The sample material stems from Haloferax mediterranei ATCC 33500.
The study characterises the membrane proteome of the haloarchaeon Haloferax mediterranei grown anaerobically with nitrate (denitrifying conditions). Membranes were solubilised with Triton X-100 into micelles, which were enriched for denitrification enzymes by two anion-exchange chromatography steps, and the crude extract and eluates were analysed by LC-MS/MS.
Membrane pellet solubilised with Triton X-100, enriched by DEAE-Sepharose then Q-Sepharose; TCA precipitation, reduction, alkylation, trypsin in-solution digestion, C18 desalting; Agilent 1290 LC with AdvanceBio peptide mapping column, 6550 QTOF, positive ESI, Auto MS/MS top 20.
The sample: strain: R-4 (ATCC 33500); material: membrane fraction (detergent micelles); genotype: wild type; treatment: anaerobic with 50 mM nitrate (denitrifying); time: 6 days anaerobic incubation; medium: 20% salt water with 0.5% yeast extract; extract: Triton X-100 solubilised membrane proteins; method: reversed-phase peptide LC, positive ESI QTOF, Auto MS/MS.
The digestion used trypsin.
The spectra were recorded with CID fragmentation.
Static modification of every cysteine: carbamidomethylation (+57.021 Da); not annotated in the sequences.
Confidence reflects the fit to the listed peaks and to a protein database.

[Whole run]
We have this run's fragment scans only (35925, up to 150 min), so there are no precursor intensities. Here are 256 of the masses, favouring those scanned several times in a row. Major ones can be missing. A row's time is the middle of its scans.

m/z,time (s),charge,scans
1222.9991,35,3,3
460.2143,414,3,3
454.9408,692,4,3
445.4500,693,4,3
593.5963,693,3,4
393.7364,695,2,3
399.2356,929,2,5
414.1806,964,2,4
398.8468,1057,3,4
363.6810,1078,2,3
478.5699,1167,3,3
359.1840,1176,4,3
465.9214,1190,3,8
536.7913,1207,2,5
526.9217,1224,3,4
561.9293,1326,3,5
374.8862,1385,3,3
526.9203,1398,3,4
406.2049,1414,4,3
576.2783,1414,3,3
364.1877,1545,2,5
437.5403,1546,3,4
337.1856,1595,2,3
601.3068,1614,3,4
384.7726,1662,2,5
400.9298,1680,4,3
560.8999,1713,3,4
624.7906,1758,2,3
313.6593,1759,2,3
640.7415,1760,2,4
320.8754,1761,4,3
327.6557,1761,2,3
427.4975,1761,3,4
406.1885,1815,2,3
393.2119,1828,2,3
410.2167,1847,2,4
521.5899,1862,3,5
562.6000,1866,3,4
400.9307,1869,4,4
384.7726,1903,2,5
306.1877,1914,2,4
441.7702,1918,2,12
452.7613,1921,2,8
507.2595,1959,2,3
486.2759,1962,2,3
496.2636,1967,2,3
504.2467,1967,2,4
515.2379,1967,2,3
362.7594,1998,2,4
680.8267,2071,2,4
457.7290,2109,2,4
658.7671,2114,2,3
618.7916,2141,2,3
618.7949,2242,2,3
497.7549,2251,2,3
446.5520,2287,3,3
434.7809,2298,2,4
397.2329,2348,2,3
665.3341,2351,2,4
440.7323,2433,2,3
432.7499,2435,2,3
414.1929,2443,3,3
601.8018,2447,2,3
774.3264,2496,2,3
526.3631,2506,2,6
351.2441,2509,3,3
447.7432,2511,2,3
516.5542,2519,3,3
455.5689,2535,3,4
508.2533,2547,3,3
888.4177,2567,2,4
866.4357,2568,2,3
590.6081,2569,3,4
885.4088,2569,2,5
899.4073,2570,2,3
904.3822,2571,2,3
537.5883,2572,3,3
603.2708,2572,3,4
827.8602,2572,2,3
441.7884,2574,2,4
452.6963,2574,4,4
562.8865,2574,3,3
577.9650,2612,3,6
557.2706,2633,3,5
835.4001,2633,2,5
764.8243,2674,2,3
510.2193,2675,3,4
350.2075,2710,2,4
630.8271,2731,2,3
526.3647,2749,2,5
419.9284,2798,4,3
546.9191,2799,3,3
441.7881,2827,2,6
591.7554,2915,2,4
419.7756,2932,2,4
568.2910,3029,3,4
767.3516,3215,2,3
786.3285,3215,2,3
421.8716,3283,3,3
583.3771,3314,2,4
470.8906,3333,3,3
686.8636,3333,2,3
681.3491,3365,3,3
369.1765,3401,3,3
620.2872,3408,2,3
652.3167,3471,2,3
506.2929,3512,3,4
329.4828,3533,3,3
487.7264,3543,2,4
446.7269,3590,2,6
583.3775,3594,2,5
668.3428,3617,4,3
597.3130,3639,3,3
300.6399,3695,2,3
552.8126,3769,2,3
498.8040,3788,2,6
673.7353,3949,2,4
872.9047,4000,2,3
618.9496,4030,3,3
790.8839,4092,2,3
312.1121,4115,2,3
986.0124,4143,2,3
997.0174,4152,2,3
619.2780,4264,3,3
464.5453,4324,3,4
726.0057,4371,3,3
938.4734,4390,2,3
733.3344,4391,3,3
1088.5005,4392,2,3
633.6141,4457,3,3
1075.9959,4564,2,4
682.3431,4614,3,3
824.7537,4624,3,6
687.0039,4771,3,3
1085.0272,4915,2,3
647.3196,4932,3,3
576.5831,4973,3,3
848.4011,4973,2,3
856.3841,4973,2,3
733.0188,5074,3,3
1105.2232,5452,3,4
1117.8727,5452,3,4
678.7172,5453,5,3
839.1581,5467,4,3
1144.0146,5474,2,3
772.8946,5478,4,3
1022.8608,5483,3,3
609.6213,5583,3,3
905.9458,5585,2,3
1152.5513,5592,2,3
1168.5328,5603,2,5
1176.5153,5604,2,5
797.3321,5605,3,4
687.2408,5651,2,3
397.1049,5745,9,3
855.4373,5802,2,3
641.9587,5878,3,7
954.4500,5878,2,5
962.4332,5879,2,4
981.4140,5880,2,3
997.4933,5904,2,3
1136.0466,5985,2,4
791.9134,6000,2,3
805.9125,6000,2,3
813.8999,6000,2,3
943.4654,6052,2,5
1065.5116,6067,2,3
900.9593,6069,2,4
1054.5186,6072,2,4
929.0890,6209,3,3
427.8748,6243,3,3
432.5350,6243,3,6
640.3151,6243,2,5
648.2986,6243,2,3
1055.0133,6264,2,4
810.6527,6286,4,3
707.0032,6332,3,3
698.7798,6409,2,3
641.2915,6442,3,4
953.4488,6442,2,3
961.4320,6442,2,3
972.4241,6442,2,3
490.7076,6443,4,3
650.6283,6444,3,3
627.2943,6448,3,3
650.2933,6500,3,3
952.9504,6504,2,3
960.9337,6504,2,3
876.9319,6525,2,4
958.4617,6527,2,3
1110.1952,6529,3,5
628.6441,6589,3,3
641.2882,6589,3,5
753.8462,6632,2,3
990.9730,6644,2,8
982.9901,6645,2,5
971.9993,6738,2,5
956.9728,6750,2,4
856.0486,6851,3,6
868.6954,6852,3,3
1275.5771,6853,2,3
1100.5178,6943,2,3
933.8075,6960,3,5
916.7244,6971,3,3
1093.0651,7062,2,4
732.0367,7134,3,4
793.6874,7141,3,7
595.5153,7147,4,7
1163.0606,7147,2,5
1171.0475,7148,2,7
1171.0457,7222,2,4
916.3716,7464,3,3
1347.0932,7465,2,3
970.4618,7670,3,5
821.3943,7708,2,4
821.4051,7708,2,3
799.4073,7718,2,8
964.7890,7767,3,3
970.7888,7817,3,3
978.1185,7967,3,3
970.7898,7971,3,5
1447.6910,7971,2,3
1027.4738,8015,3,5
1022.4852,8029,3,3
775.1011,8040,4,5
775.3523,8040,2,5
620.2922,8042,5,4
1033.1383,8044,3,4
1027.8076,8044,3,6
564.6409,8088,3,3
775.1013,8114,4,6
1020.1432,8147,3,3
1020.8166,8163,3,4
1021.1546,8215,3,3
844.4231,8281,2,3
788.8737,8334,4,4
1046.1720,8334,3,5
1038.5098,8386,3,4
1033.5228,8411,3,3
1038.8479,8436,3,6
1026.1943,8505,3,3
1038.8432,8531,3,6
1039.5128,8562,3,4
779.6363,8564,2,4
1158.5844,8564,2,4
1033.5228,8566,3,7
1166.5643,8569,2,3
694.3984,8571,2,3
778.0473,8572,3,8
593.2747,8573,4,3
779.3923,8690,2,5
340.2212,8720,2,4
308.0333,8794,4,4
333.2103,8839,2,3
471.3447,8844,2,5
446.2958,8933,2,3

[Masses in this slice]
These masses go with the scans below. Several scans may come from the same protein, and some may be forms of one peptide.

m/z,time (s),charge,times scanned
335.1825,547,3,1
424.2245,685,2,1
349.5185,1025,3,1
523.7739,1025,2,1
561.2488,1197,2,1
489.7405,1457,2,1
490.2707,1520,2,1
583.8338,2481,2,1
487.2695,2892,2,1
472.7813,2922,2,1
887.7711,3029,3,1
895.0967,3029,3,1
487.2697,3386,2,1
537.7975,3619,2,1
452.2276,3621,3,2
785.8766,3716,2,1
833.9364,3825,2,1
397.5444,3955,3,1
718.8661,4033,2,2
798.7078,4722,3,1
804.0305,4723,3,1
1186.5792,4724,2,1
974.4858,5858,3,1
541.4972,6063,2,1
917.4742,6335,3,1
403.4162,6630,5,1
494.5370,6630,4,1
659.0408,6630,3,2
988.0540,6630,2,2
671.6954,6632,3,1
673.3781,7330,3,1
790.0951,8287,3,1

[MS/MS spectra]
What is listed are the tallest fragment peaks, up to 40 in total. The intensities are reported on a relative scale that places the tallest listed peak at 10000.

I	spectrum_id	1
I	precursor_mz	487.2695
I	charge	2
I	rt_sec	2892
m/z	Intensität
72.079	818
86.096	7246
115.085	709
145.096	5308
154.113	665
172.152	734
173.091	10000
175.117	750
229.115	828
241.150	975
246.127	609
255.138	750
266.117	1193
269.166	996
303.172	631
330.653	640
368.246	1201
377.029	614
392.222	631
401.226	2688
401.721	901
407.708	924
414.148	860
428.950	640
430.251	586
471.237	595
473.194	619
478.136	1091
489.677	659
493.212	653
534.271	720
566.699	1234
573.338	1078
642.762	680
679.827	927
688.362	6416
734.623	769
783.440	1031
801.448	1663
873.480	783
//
Likeliest peptide: TAIDGLLDR
Probability: 98%
From: Acetyl-CoA acetyltransferase (yqeF, I3RAB8)
Explained peaks: b2 (173.091); imm. L/I (86.096); y6 (688.362); a2 (145.096); y7 2+ (401.226); y7 (801.448); y5 (573.338); y7-H2O (783.440); y1 (175.117); y7-H2O 2+ (392.222)

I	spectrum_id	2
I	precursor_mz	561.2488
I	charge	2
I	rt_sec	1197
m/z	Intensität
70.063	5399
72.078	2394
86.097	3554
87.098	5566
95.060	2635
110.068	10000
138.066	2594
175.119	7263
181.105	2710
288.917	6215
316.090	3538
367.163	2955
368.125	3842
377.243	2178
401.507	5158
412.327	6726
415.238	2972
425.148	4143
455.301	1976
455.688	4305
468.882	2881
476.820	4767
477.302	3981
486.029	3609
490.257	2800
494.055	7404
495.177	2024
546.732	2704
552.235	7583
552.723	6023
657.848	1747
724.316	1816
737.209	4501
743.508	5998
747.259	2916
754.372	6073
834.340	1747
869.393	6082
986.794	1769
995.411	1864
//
Likeliest peptide: HDDTYDLSR
Probability: 99%
From: Acetyl-CoA acetyltransferase (yqeF, I3RAB8)
Explained peaks: imm. H (110.068); precursor-H2O 2+ (552.235); y1 (175.119); y7 (869.393); y6 (754.372); precursor-NH3 2+ (552.723); b3 (368.125); imm. L/I (86.097); b6 (747.259); y4 (490.257)

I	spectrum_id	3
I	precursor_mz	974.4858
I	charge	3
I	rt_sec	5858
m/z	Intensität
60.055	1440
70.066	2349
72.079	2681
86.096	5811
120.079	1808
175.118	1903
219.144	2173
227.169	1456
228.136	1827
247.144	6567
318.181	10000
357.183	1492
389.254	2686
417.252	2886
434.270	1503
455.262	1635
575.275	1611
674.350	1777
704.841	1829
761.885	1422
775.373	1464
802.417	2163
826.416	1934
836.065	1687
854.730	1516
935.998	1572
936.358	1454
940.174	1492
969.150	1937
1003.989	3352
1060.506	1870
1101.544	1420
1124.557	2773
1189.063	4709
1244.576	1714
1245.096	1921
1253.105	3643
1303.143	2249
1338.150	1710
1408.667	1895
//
Likeliest peptide: VFAVQEGAIDAGLEIPHNDAVLADWDR
Probability: 90%
From: Large ribosomal subunit protein uL18 (rpl18, P50561)
Explained peaks: b3 (318.181); b2 (247.144); imm. L/I (86.096); y22 2+ (1189.063); y23 2+ (1253.105); y18 2+ (1003.989); b4 (417.252); y21 2+ (1124.557); a4 (389.254); imm. V (72.079); imm. P (70.066); b8 (802.417); y1 (175.118); y12 (1408.667); y9 (1060.506); y12 2+ (704.841); int VQ (228.136); imm. F (120.079); b6 (674.350); y23-NH3 2+ (1244.576); y25 2+ (1338.150); y6 (775.373); b11 (1101.544)

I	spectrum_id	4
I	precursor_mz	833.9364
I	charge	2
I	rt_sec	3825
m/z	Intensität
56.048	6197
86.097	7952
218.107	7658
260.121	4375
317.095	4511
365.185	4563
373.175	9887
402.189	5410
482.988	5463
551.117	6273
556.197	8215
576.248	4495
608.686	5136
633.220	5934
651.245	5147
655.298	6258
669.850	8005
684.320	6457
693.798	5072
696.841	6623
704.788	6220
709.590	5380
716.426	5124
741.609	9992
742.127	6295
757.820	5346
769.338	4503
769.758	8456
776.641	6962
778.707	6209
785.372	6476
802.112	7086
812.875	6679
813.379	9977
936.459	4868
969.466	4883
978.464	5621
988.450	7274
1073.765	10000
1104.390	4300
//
Likeliest peptide: (+42.01)-SAQHDIDAATVEVIR
Probability: 60%
From: Hydantoinase B/oxoprolinase family protein (hyuB, I3R9W5), if the peptide is right
Explained peaks: y12 2+ (669.850); imm. L/I (86.097); y6 (716.426)

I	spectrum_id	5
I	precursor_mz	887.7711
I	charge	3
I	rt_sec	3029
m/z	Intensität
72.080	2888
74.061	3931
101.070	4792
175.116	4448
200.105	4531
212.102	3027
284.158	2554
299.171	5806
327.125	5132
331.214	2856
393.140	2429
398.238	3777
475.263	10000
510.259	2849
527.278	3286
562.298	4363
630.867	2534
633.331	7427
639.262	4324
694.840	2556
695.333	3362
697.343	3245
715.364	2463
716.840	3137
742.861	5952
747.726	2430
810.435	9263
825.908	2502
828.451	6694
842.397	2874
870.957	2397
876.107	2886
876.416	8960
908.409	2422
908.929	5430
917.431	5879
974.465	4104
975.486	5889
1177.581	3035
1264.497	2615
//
Likeliest peptide: QAVVESTLPNDTQTTTVNEASGSGVR
Probability: 98%
From: Acetyl-CoA acetyltransferase (yqeF, I3RAB8)
Explained peaks: y5 (475.263); b8-H2O (810.435); y9 (876.416); y7 (633.331); b8 (828.451); y10 (975.486); y18 2+ (917.431); b3 (299.171); y18-NH3 2+ (908.929); a1 (101.070); b2 (200.105); y1 (175.116); y6 (562.298); imm. T (74.061); b4 (398.238); y14-NH3 2+ (695.333); b5 (527.278); b7-H2O (697.343); y12 (1177.581); int PN (212.102); imm. V (72.080); y3 (331.214); b5-NH3 (510.259); y14-H2O 2+ (694.840); b7 (715.364)

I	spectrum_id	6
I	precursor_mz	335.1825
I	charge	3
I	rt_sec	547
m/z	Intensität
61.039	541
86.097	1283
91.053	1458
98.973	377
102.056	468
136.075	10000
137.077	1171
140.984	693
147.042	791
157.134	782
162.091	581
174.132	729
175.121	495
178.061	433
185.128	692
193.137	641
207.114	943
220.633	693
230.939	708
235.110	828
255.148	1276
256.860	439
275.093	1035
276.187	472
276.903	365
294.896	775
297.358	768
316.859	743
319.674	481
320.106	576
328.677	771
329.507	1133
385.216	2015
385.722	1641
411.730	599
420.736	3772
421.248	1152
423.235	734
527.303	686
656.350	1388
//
Likeliest peptide: YALESHKR
Probability: 99%
From: Acetyl-CoA acetyltransferase (yqeF, I3RAB8)
Explained peaks: imm. Y (136.075); y7 2+ (420.736); y6 2+ (385.216); y5 (656.350); imm. L/I (86.097); y4-H2O 2+ (255.148); imm. Y iso1 (137.077); precursor-NH3 3+ (329.507); a2 (207.114); b2 (235.110); int AL-CO (157.134); y5 2+ (328.677); int AL (185.128); y4 (527.303); y7-H2O 2+ (411.730); y1 (175.121); y5-H2O 2+ (319.674); imm. E (102.056)

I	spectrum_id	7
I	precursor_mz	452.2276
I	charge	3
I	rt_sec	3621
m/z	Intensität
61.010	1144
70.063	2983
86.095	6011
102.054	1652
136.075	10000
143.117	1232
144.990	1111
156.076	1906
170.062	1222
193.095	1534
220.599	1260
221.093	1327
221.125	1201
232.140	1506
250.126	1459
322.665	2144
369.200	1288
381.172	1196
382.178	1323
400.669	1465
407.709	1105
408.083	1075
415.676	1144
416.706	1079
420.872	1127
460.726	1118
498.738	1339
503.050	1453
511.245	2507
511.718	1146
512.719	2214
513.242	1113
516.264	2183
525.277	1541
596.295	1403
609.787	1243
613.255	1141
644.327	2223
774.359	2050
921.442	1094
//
Likeliest peptide: YGITFEGAFHGR
Probability: 90%
From: 4-aminobutyrate aminotransferase (gabT, I3R6J3)
Explained peaks: imm. Y (136.075); imm. L/I (86.095); y9 2+ (511.245); y6 (644.327); y4 (516.264); y6 2+ (322.665); imm. E (102.054); a2 (193.095); y2 (232.140); y4-NH3 2+ (250.126); y11 2+ (596.295); b2 (221.093); y3 (369.200); y8 2+ (460.726)

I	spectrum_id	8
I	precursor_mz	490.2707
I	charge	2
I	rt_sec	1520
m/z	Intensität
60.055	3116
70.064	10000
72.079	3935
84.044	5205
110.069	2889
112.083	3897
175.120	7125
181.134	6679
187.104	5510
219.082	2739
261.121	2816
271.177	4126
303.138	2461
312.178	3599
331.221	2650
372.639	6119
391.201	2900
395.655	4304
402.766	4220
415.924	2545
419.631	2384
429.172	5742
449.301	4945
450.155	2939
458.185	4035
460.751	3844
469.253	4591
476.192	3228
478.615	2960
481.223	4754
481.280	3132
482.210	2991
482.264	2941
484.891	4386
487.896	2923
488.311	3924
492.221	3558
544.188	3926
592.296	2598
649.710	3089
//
Likeliest peptide: RYGDVTIR
Probability: 90%
From: Acetyl-CoA acetyltransferase (yqeF, I3RAB8)
Explained peaks: y1 (175.120); y2-NH3 (271.177); imm. V (72.079); y4 (488.311); b4 (492.221)

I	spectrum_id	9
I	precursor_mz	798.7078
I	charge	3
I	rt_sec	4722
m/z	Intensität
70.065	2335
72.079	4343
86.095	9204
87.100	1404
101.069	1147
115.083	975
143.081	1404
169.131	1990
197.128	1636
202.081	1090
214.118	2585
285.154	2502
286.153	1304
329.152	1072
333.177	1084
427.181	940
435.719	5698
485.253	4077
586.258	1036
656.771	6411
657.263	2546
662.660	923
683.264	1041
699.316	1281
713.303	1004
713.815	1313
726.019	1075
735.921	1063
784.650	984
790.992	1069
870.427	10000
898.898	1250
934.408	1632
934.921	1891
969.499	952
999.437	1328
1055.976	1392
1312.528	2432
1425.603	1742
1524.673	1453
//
Likeliest peptide: AAAAIEAGDFDEEIVPVETPDGR + a sodium ion in place of a proton (+21.982 Da) (site open)
Probability: 40%
From: Acetyl-CoA acetyltransferase (yqeF, I3RAB8), if the peptide is right
Explained peaks: y8 (870.427); imm. L/I (86.095); y8 2+ (435.719); imm. V (72.079); y9 2+ (485.253); b3 (214.118); b4 (285.154); b13 (1312.528); imm. P (70.065); int VP-CO (169.131); b14 (1425.603); int VP (197.128); y17 2+ (934.408); b15 (1524.673); imm. L/I iso1 (87.100); b2 (143.081); y16 2+ (898.898); y3-H2O (329.152); y9 (969.499)

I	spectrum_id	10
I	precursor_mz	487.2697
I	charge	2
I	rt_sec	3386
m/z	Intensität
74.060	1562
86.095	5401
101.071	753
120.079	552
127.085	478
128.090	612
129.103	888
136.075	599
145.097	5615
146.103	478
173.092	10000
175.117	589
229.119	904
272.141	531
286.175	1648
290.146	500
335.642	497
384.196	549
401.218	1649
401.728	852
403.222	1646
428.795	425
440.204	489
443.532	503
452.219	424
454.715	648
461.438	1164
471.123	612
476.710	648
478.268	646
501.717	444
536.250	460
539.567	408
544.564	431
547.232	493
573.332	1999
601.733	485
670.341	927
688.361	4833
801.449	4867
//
Same precursor as scan 1, but 8 min later. Recurring here: that scan's b2, y1, y5, y6 and y7.
Likeliest peptide: TAIDGLLDR
Probability: 99%
From: Acetyl-CoA acetyltransferase (yqeF, I3RAB8)
Explained peaks: b2 (173.092); a2 (145.097); imm. L/I (86.095); y7 (801.449); y6 (688.361); y5 (573.332); b3 (286.175); y3 (403.222); a1 (74.060); y6-H2O (670.341); int ID (229.119); precursor-H2O 2+ (478.268); y1 (175.117); y2 (290.146)

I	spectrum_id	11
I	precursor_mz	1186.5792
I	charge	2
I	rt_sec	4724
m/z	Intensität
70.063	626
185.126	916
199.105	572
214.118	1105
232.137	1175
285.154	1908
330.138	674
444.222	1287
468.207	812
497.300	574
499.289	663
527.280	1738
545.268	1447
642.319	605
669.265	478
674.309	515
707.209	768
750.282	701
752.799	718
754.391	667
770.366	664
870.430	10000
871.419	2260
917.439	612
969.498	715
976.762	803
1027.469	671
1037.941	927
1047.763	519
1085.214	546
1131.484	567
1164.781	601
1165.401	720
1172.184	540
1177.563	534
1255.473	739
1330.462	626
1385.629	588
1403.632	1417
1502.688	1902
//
Likeliest peptide: AAAAIEAGDFDEEIVPVETPDGR
Probability: 90%
From: Acetyl-CoA acetyltransferase (yqeF, I3RAB8)
Explained peaks: y8 (870.430); b4 (285.154); b15 (1502.688); b6 (527.280); y5 (545.268); b14 (1403.632); y4 (444.222); y2 (232.137); b3 (214.118); int AI (185.126); y9 (969.498); y3-NH3 (330.138); b9 (770.366); a6 (499.289); imm. P (70.063); b10 (917.439); b14-H2O (1385.629); int TP (199.105); precursor-H2O 2+ (1177.563); y6 (674.309)

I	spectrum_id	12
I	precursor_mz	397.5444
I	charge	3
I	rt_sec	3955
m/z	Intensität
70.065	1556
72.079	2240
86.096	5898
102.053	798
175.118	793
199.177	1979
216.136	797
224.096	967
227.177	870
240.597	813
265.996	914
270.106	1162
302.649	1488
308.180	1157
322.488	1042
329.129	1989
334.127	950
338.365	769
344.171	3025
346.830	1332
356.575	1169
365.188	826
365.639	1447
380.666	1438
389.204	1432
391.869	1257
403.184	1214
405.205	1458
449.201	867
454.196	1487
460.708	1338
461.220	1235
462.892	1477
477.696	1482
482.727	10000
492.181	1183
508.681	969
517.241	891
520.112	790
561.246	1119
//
Likeliest peptide: unassigned

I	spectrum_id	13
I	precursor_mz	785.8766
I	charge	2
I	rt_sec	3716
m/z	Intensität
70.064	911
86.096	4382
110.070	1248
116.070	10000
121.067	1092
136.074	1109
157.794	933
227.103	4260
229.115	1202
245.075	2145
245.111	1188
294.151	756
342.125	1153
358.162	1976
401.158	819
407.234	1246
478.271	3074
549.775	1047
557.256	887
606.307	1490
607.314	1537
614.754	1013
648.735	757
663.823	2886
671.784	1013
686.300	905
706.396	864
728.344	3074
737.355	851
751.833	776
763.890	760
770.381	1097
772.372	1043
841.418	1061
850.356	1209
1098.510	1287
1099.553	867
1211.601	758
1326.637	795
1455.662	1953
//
Likeliest peptide: GVHIAEYAEQLDEP
Probability: 99%
From: Large ribosomal subunit protein uL18 (rpl18, P50561)
Explained peaks: y1 (116.070); imm. L/I (86.096); y2-H2O (227.103); b5 (478.271); b13 2+ (728.344); b12 2+ (663.823); int DE (245.075); int LDE (358.162); b13 (1455.662); b6 (607.314); b11 2+ (606.307); b10 (1098.510); imm. H (110.070); b4 (407.234); int LD (229.115); y2 (245.111); y3-H2O (342.125); imm. Y (136.074); b7 (770.381); b8 (841.418); b10 2+ (549.775); imm. P (70.064); b12 (1326.637); b11 (1211.601); b3 (294.151)

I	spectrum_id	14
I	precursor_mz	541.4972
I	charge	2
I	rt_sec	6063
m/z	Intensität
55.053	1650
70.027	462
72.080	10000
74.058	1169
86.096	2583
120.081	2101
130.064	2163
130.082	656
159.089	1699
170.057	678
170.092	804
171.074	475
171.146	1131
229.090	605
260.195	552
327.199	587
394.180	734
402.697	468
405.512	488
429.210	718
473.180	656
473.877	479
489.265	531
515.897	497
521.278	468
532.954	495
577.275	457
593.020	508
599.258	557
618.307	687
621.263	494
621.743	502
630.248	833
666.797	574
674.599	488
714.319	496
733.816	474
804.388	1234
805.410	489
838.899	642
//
Likeliest peptide: no peptide assigned

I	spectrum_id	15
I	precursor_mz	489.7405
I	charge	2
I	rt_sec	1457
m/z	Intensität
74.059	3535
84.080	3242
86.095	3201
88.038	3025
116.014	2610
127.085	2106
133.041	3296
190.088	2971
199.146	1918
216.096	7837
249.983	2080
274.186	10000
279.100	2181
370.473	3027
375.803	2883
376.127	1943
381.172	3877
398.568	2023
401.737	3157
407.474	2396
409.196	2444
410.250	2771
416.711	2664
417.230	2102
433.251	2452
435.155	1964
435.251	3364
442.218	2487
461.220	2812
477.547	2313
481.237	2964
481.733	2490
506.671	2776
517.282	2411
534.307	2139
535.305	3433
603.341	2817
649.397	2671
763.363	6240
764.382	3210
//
Likeliest peptide: TNCITDVR
Probability: 90%
From: 4-aminobutyrate aminotransferase (gabT, I3R6J3)
Explained peaks: y2 (274.186); b2 (216.096); y6 (763.363); a1 (74.059); imm. C(cam) (133.041); imm. L/I (86.095); imm. D (88.038); y5 (603.341); b3 (376.127)

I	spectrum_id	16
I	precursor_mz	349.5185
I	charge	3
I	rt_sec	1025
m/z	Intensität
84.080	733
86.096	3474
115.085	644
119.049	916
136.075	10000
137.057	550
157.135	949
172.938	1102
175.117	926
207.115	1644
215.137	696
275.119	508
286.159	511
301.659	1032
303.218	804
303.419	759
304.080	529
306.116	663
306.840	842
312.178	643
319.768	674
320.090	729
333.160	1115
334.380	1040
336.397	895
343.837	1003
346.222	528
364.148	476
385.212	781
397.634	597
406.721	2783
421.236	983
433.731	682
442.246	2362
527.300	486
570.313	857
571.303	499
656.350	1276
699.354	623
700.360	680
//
Relative to scan 6, this peptide measures about 43.01 Da heavier. Shared peaks include scan 6's y1. Shifted by that mass, divided by the ion's charge: scan 6's y4 to 570.313, y5 to 699.354, y6 2+ to 406.721, y7 2+ to 442.246.
Likeliest peptide: YALESHK(+43.01)R
Probability: 85%
From: Acetyl-CoA acetyltransferase (yqeF, I3RAB8)
Explained peaks: imm. Y (136.075); imm. L/I (86.096); y6 2+ (406.721); y7 2+ (442.246); a2 (207.115); precursor-NH3 3+ (343.837); y1 (175.117); y4 (570.313); y7-NH3 2+ (433.731); y5 (699.354); y2 (346.222)

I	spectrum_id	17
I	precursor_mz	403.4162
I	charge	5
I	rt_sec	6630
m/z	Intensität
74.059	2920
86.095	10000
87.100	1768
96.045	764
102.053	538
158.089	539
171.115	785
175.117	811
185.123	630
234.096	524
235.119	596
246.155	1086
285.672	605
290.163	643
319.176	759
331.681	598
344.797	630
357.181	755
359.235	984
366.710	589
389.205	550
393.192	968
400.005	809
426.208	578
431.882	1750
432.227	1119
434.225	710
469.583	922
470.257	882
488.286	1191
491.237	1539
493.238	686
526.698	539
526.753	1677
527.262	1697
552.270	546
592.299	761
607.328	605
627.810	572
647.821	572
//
Likeliest peptide: TPHGTLLGALADVAAVELAR plus a calcium ion in place of two protons (+37.947 Da), site not determined
Probability: 40%
From: Acetyl-CoA acetyltransferase (yqeF, I3RAB8), if the peptide is right
Explained peaks: imm. L/I (86.095); a1 (74.059); imm. L/I iso1 (87.100); y10 2+ (526.753); y9 2+ (491.237); y4 (488.286); y2 (246.155); y3 (359.235); b4 (393.192); y1 (175.117); precursor-NH3 5+ (400.005); a2 (171.115); y5-NH3 2+ (285.672); b6 (607.328); int PH (235.119)

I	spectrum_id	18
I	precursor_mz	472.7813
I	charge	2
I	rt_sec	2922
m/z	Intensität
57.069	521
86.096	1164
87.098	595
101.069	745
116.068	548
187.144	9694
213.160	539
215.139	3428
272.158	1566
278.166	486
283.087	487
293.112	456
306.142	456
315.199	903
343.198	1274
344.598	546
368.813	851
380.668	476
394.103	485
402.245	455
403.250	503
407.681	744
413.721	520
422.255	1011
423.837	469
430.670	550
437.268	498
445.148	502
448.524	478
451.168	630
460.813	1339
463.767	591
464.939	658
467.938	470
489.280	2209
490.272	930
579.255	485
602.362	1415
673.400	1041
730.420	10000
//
Likeliest peptide: TLGALSLNR
Probability: 99%
From: 4-aminobutyrate aminotransferase (gabT, I3R6J3)
Explained peaks: y7 (730.420); a2 (187.144); b2 (215.139); y4 (489.280); b3 (272.158); y5 (602.362); b4 (343.198); imm. L/I (86.096); y6 (673.400); y8 2+ (422.255); a4 (315.199); y3 (402.245)

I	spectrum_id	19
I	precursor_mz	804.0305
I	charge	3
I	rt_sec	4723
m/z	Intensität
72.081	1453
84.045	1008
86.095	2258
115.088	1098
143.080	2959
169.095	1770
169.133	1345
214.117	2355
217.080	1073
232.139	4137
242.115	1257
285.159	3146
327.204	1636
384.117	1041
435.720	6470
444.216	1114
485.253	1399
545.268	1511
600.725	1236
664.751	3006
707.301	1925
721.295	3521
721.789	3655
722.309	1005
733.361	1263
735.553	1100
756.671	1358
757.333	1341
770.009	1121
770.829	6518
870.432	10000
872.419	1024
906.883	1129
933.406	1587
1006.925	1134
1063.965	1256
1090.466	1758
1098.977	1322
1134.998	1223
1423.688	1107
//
Likeliest peptide: AAAAIEAGDFDEEIVPVETPDGR and a calcium ion in place of two protons (+37.947 Da), position not fixed by the fragments
Probability: 40%
From: Acetyl-CoA acetyltransferase (yqeF, I3RAB8), if the peptide is right
Explained peaks: y8 (870.432); y8 2+ (435.720); y2 (232.139); b4 (285.159); b2 (143.080); b3 (214.117); imm. L/I (86.095); y20-NH3 2+ (1090.466); int AAAI (327.204); y17-H2O 2+ (933.406); y5 (545.268); imm. V (72.081); y9 2+ (485.253); y21 3+ (756.671); y20 2+ (1098.977); y18 2+ (1006.925); y16 2+ (906.883); y4 (444.216); a2 (115.088); imm. E-H2O (84.045)

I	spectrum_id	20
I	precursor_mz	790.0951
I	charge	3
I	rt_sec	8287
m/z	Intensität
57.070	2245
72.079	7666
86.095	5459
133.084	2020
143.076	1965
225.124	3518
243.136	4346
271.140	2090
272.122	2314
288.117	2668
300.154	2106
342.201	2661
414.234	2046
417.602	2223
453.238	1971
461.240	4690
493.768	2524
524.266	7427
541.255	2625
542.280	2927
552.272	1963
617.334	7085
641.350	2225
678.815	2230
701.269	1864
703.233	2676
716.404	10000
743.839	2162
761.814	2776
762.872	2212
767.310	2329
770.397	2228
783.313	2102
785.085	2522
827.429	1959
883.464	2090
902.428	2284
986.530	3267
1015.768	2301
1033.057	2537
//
Likeliest peptide: ELDLAIDLLDTAVGNVVGVAQSR
Probability: 90%
From: 4-aminobutyrate aminotransferase (gabT, I3R6J3)
Explained peaks: y7 (716.404); imm. V (72.079); b5-H2O (524.266); y6 (617.334); imm. L/I (86.095); y4 (461.240); b2 (243.136); b2-H2O (225.124); y10 (986.530); b5 (542.280); int DTA (288.117); int LDL (342.201); y10 2+ (493.768); b7 (770.397); int DLA (300.154); int VGN (271.140); b8 (883.464); b4-H2O (453.238)

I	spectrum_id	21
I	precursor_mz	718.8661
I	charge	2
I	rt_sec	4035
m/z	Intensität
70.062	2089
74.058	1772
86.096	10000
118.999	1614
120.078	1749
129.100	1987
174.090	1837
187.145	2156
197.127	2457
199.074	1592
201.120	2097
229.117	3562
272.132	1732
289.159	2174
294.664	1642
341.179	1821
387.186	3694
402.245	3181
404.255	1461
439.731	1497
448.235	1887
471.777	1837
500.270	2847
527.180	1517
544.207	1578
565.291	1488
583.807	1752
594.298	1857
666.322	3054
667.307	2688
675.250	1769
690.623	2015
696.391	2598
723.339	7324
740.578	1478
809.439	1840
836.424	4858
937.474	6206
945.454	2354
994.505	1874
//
Likeliest peptide: LDASLTLGDYVNR
Probability: 90%
From: Poly(3-hydroxyalkanoate) polymerase subunit PhaC (phaC1, I3R7Z6)
Explained peaks: imm. L/I (86.096); y6 (723.339); y8 (937.474); y7 (836.424); b4 (387.186); b2 (229.117); y5 (666.322); b5 (500.270); b7-H2O (696.391); y2 (289.159); a2 (201.120); y2-NH3 (272.132)

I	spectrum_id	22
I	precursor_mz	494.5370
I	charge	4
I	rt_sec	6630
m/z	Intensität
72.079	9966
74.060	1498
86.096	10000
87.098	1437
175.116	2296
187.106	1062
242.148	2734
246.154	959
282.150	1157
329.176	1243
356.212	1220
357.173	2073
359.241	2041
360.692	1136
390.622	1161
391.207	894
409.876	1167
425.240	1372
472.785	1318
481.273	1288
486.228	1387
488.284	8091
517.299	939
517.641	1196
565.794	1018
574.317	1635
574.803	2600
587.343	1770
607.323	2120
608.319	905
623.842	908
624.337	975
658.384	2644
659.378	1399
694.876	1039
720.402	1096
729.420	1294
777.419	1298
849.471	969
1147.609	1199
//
Likeliest peptide: TPHGTLLGALADVAAVELAR
Probability: 90%
From: Acetyl-CoA acetyltransferase (yqeF, I3RAB8)
Explained peaks: imm. L/I (86.096); imm. V (72.079); y4 (488.284); int LGA (242.148); y6 (658.384); y1 (175.116); b6 (607.323); int ADVA (357.173); y3 (359.241); y5 (587.343); b12 2+ (574.317); a1 (74.060); imm. L/I iso1 (87.098); b8 (777.419); y7 (729.420); b10 2+ (481.273); y7-H2O 2+ (356.212); b12 (1147.609); b7 (720.402); b15 2+ (694.876); y2 (246.154); b13 2+ (623.842)

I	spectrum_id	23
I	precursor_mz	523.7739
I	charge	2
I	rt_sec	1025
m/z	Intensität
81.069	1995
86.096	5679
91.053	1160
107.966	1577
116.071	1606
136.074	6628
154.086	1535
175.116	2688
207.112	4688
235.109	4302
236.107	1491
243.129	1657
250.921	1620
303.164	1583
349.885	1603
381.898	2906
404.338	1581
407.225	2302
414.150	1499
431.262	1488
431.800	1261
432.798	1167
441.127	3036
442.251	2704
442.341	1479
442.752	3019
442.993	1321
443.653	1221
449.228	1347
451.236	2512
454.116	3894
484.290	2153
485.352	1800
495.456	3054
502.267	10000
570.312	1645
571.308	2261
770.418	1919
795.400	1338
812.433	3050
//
Likeliest peptide: not identified

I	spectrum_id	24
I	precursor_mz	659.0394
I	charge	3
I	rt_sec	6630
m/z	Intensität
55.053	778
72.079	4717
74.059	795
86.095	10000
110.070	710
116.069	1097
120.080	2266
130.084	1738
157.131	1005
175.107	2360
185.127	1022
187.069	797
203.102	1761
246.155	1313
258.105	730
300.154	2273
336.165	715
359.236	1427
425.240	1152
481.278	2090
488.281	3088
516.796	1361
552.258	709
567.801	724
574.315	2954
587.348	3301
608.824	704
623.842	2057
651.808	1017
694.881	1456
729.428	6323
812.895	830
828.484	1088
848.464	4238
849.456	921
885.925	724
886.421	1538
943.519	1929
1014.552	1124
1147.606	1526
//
The same neutral mass as scan 22, in a different charge state and at about the same time. Recurring here: scan 22's b12 2+, b13 2+, b15 2+, y2, y3, y4, y5 and y7.
Likeliest peptide: TPHGTLLGALADVAAVELAR
Probability: 99%
From: Acetyl-CoA acetyltransferase (yqeF, I3RAB8)
Explained peaks: imm. L/I (86.095); y7 (729.428); imm. V (72.079); b9 (848.464); y5 (587.348); y4 (488.281); b12 2+ (574.315); int LAD (300.154); b10 2+ (481.278); b13 2+ (623.842); y9 (943.519); b12 (1147.606); b15 2+ (694.881); y3 (359.236); b11 2+ (516.796); y2 (246.155); y10 (1014.552); y8 (828.484); int AL (185.127); int AD (187.069); a1 (74.059); b3 (336.165); imm. H (110.070)

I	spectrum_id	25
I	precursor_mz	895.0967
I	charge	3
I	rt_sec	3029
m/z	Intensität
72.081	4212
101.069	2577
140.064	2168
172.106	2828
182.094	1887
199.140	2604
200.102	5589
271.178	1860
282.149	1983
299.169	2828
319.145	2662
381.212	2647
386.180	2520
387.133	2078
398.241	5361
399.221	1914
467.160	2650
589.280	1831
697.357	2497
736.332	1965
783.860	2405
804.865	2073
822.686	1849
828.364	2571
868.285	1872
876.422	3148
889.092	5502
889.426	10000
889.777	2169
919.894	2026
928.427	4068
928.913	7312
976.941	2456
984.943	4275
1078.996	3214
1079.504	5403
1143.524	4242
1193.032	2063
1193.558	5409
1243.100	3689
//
Likeliest peptide: QAVVESTLPNDTQTTTVNEASGSGVR with a sodium ion in place of a proton (+21.982 Da) (unlocalised)
Probability: 40%
From: Acetyl-CoA acetyltransferase (yqeF, I3RAB8), if the peptide is right
Explained peaks: precursor-NH3 3+ (889.426); b2 (200.102); precursor-H2O 3+ (889.092); y21 2+ iso1 (1079.504); b4 (398.241); y22 2+ (1143.524); imm. V (72.081); y18 2+ (928.427); y21 2+ (1078.996); y9 (876.422); a2 (172.106); b3 (299.169); b4-NH3 (381.212); a1 (101.069); b7-H2O (697.357); y18-NH3 2+ (919.894); b3-NH3 (282.149); int AVVE (399.221); b2-H2O (182.094); a3 (271.178)

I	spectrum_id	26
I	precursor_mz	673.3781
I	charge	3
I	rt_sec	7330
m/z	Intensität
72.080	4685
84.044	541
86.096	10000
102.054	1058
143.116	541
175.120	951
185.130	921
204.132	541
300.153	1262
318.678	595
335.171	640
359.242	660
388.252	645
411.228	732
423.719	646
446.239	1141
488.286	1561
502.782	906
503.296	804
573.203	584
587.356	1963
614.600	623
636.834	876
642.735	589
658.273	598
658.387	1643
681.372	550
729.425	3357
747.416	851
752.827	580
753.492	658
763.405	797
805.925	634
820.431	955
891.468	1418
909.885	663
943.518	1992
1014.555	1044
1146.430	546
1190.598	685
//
Against scan 22, the neutral mass is about 42.99 Da heavier. Shared peaks include scan 22's y1, y3, y4, y5, y6 and y7. Moved by the same mass, divided by the ion's charge: scan 22's b7 to 763.405, b8 to 820.431, b10 2+ to 502.782, b12 to 1190.598.
Likeliest peptide: (+43.01)-TPHGTLLGALADVAAVELAR
Probability: 60%
From: Acetyl-CoA acetyltransferase (yqeF, I3RAB8), if the peptide is right
Explained peaks: imm. L/I (86.096); imm. V (72.080); y7 (729.425); y9 (943.518); y5 (587.356); y6 (658.387); y4 (488.286); b9 (891.468); int LAD (300.153); b9 2+ (446.239); imm. E (102.054); y10 (1014.555); b8 (820.431); y1 (175.120); int AL (185.130); b10 2+ (502.782); b7 (763.405); b12 (1190.598); y3 (359.242); imm. E-H2O (84.044)

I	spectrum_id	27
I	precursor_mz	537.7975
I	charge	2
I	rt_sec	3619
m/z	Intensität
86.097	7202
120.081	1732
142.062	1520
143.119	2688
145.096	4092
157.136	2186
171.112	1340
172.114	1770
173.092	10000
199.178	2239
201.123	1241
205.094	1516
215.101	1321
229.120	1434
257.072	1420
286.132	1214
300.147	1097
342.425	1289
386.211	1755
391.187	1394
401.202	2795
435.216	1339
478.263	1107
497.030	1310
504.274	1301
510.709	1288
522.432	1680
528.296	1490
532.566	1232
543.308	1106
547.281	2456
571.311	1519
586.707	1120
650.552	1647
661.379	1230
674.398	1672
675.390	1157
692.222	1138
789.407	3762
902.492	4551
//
Relative to scan 10, the neutral mass is about 101.06 Da heavier. Recurring here: that scan's b2. Shifted by that mass: that scan's y3 to 504.274 (y4 here), y6 to 789.407 (y7 here), y7 to 902.492 (y8 here).
Likeliest peptide: TAIDGLLDRT
Probability: 98%
From: Acetyl-CoA acetyltransferase (yqeF, I3RAB8)
Explained peaks: b2 (173.092); imm. L/I (86.097); y8 (902.492); a2 (145.096); y7 (789.407); b4 (401.202); int GL-CO (143.119); b6 (571.311); int ID (229.120); y3 (391.187); int GL (171.112); y4 (504.274); int ID-CO (201.123); b9 2+ (478.263); a6 (543.308)

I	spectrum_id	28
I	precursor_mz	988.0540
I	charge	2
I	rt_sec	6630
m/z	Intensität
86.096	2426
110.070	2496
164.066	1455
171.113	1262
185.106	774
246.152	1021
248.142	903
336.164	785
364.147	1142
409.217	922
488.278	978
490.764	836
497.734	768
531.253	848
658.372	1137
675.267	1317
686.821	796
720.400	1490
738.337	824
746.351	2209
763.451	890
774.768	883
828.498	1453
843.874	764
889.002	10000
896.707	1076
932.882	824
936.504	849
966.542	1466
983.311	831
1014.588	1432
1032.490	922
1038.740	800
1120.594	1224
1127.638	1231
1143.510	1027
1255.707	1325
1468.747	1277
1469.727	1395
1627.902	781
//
The same neutral mass as scan 24, at another charge and at about the same time. Shared peaks include scan 24's b3, y2, y4 and y8.
Likeliest peptide: TPHGTLLGALADVAAVELAR
Probability: 90%
From: Acetyl-CoA acetyltransferase (yqeF, I3RAB8)
Explained peaks: y18 2+ (889.002); imm. H (110.070); imm. L/I (86.096); b7 (720.400); y8 (828.498); b11-H2O (1014.588); y13 (1255.707); a2 (171.113); y11 (1127.638); y2 (246.152); y4 (488.278); int HGTL (409.217); b3 (336.164)

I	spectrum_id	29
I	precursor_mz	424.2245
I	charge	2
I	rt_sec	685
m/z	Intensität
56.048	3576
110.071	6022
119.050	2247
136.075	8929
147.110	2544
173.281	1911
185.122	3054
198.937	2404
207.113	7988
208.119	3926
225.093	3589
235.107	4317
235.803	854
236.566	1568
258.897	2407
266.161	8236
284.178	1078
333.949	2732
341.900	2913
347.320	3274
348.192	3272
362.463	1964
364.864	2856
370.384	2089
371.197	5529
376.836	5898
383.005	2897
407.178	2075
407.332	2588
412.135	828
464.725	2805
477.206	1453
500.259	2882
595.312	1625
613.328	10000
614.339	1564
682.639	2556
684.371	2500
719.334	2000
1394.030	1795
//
Likeliest peptide: YALESHK
Probability: 90%
From: Acetyl-CoA acetyltransferase (yqeF, I3RAB8)
Explained peaks: y5 (613.328); imm. Y (136.075); y2-H2O (266.161); a2 (207.113); imm. H (110.071); y3 (371.197); b2 (235.107); b3 (348.192); y1 (147.110); y6 (684.371); y5-H2O (595.312)

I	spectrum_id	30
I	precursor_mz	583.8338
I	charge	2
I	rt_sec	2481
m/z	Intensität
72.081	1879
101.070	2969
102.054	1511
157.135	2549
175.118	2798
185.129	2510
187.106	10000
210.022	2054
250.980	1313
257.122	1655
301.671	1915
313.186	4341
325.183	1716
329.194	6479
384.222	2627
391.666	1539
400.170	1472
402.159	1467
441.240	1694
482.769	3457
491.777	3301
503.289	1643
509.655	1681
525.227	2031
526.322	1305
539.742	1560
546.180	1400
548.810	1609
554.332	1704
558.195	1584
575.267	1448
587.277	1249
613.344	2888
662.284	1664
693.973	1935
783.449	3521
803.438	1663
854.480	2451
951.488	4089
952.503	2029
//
Likeliest peptide: AIQAGIGQVPGR
Probability: 99%
From: Acetyl-CoA acetyltransferase (yqeF, I3RAB8)
Explained peaks: y3 (329.194); b3 (313.186); y8 (783.449); y10 2+ (491.777); imm. Q (101.070); y6 (613.344); y1 (175.118); b4 (384.222); a2 (157.135); b2 (185.129); y9 (854.480); imm. V (72.081); b6 (554.332); b5 (441.240)

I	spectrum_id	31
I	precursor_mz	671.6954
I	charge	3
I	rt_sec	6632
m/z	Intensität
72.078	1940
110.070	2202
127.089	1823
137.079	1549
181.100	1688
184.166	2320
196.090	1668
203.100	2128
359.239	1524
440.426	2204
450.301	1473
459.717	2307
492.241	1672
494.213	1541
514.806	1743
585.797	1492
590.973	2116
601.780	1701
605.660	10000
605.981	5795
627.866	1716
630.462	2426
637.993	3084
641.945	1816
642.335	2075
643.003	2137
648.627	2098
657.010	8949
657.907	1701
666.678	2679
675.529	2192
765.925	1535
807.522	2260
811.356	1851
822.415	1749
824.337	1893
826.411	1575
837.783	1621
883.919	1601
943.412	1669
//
Likeliest peptide: unknown

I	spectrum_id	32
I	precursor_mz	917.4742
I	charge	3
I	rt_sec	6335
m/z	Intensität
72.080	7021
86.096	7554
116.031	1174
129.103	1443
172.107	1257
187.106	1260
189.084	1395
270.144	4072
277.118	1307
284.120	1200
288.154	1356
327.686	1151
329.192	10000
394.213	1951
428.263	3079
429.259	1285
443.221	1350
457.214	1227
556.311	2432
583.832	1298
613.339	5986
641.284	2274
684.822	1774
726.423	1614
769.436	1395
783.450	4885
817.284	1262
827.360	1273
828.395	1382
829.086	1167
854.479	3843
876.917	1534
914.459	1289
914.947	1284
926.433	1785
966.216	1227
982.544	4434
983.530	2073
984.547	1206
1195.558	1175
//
Against scan 30, the neutral mass is about 1583.75 Da heavier. Recurring here: scan 30's y3, y6, y8 and y9.
Likeliest peptide: TSVPADEVEWVSLGNAIQAGIGQVPGR
Probability: 90%
From: Acetyl-CoA acetyltransferase (yqeF, I3RAB8)
Explained peaks: y3 (329.192); imm. L/I (86.096); imm. V (72.080); y6 (613.339); y8 (783.450); y10 (982.544); b3-H2O (270.144); y9 (854.479); y4 (428.263); y5 (556.311); y7 (726.423); b2 (189.084); y16 2+ (769.436); b3 (288.154); y12 2+ (583.832); int SV (187.106); b11-H2O (1195.558)

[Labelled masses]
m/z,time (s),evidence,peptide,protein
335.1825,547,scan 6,YALESHKR,yqeF
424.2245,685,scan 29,YALESHK,yqeF
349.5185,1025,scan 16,YALESHK(+43.01)R,yqeF
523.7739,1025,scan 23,unknown,-
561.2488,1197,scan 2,HDDTYDLSR,yqeF
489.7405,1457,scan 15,TNCITDVR,gabT
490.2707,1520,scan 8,RYGDVTIR,yqeF
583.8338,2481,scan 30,AIQAGIGQVPGR,yqeF
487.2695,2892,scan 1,TAIDGLLDR,yqeF
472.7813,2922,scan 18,TLGALSLNR,gabT
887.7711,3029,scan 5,QAVVESTLPNDTQTTTVNEASGSGVR,yqeF
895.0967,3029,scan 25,"QAVVESTLPNDTQTTTVNEASGSGVR, carrying a sodium ion in place of a proton (+21.982 Da) at an undetermined site (only a guess)","yqeF, if the peptide is right"
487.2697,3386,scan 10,TAIDGLLDR,yqeF
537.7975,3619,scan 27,TAIDGLLDRT,yqeF
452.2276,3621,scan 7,YGITFEGAFHGR,gabT
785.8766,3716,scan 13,GVHIAEYAEQLDEP,rpl18
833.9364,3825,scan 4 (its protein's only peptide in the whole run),(+42.01)-SAQHDIDAATVEVIR (uncertain),"hyuB, if the peptide is right (rests on one peptide)"
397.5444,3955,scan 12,unknown,-
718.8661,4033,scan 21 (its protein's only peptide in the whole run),LDASLTLGDYVNR,phaC1 (rests on one peptide)
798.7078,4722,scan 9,AAAAIEAGDFDEEIVPVETPDGR with a sodium ion in place of a proton (+21.982 Da) (unlocalised) (only a guess),"yqeF, if the peptide is right"
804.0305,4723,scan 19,AAAAIEAGDFDEEIVPVETPDGR + a calcium ion in place of two protons (+37.947 Da) (site open) (only a guess),"yqeF, if the peptide is right"
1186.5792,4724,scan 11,AAAAIEAGDFDEEIVPVETPDGR,yqeF
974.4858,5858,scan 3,VFAVQEGAIDAGLEIPHNDAVLADWDR,rpl18
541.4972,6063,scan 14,unknown,-
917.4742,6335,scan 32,TSVPADEVEWVSLGNAIQAGIGQVPGR,yqeF
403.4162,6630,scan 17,TPHGTLLGALADVAAVELAR with a calcium ion in place of two protons (+37.947 Da) (unlocalised) (only a guess),"yqeF, if the peptide is right"
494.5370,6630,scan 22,TPHGTLLGALADVAAVELAR,yqeF
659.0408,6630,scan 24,TPHGTLLGALADVAAVELAR,yqeF
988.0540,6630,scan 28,TPHGTLLGALADVAAVELAR,yqeF
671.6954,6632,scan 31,unknown,-
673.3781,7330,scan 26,(+43.01)-TPHGTLLGALADVAAVELAR (uncertain),"yqeF, if the peptide is right"
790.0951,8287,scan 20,ELDLAIDLLDTAVGNVVGVAQSR,gabT

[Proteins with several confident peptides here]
- Scans 1, 2, 5, 6, 8, 10, 11, 16, 22, 24, 27, 28, 29, 30 and 32: 11 peptides of Acetyl-CoA acetyltransferase (yqeF, I3RAB8). These scans cover residues 12-93, 133-140, 168-176 and 182-212 of its 392 residues. Scans 9, 17, 19, 25 and 26 may belong here too.
- Scans 3 and 13: 2 peptides of Large ribosomal subunit protein uL18 (rpl18, P50561). These scans cover residues 116-142 and 145-158 of its 184 residues.
- Scans 7, 15, 18 and 20: 4 peptides of 4-aminobutyrate aminotransferase (gabT, I3R6J3). These scans cover residues 159-179, 361-368 and 418-440 of its 442 residues.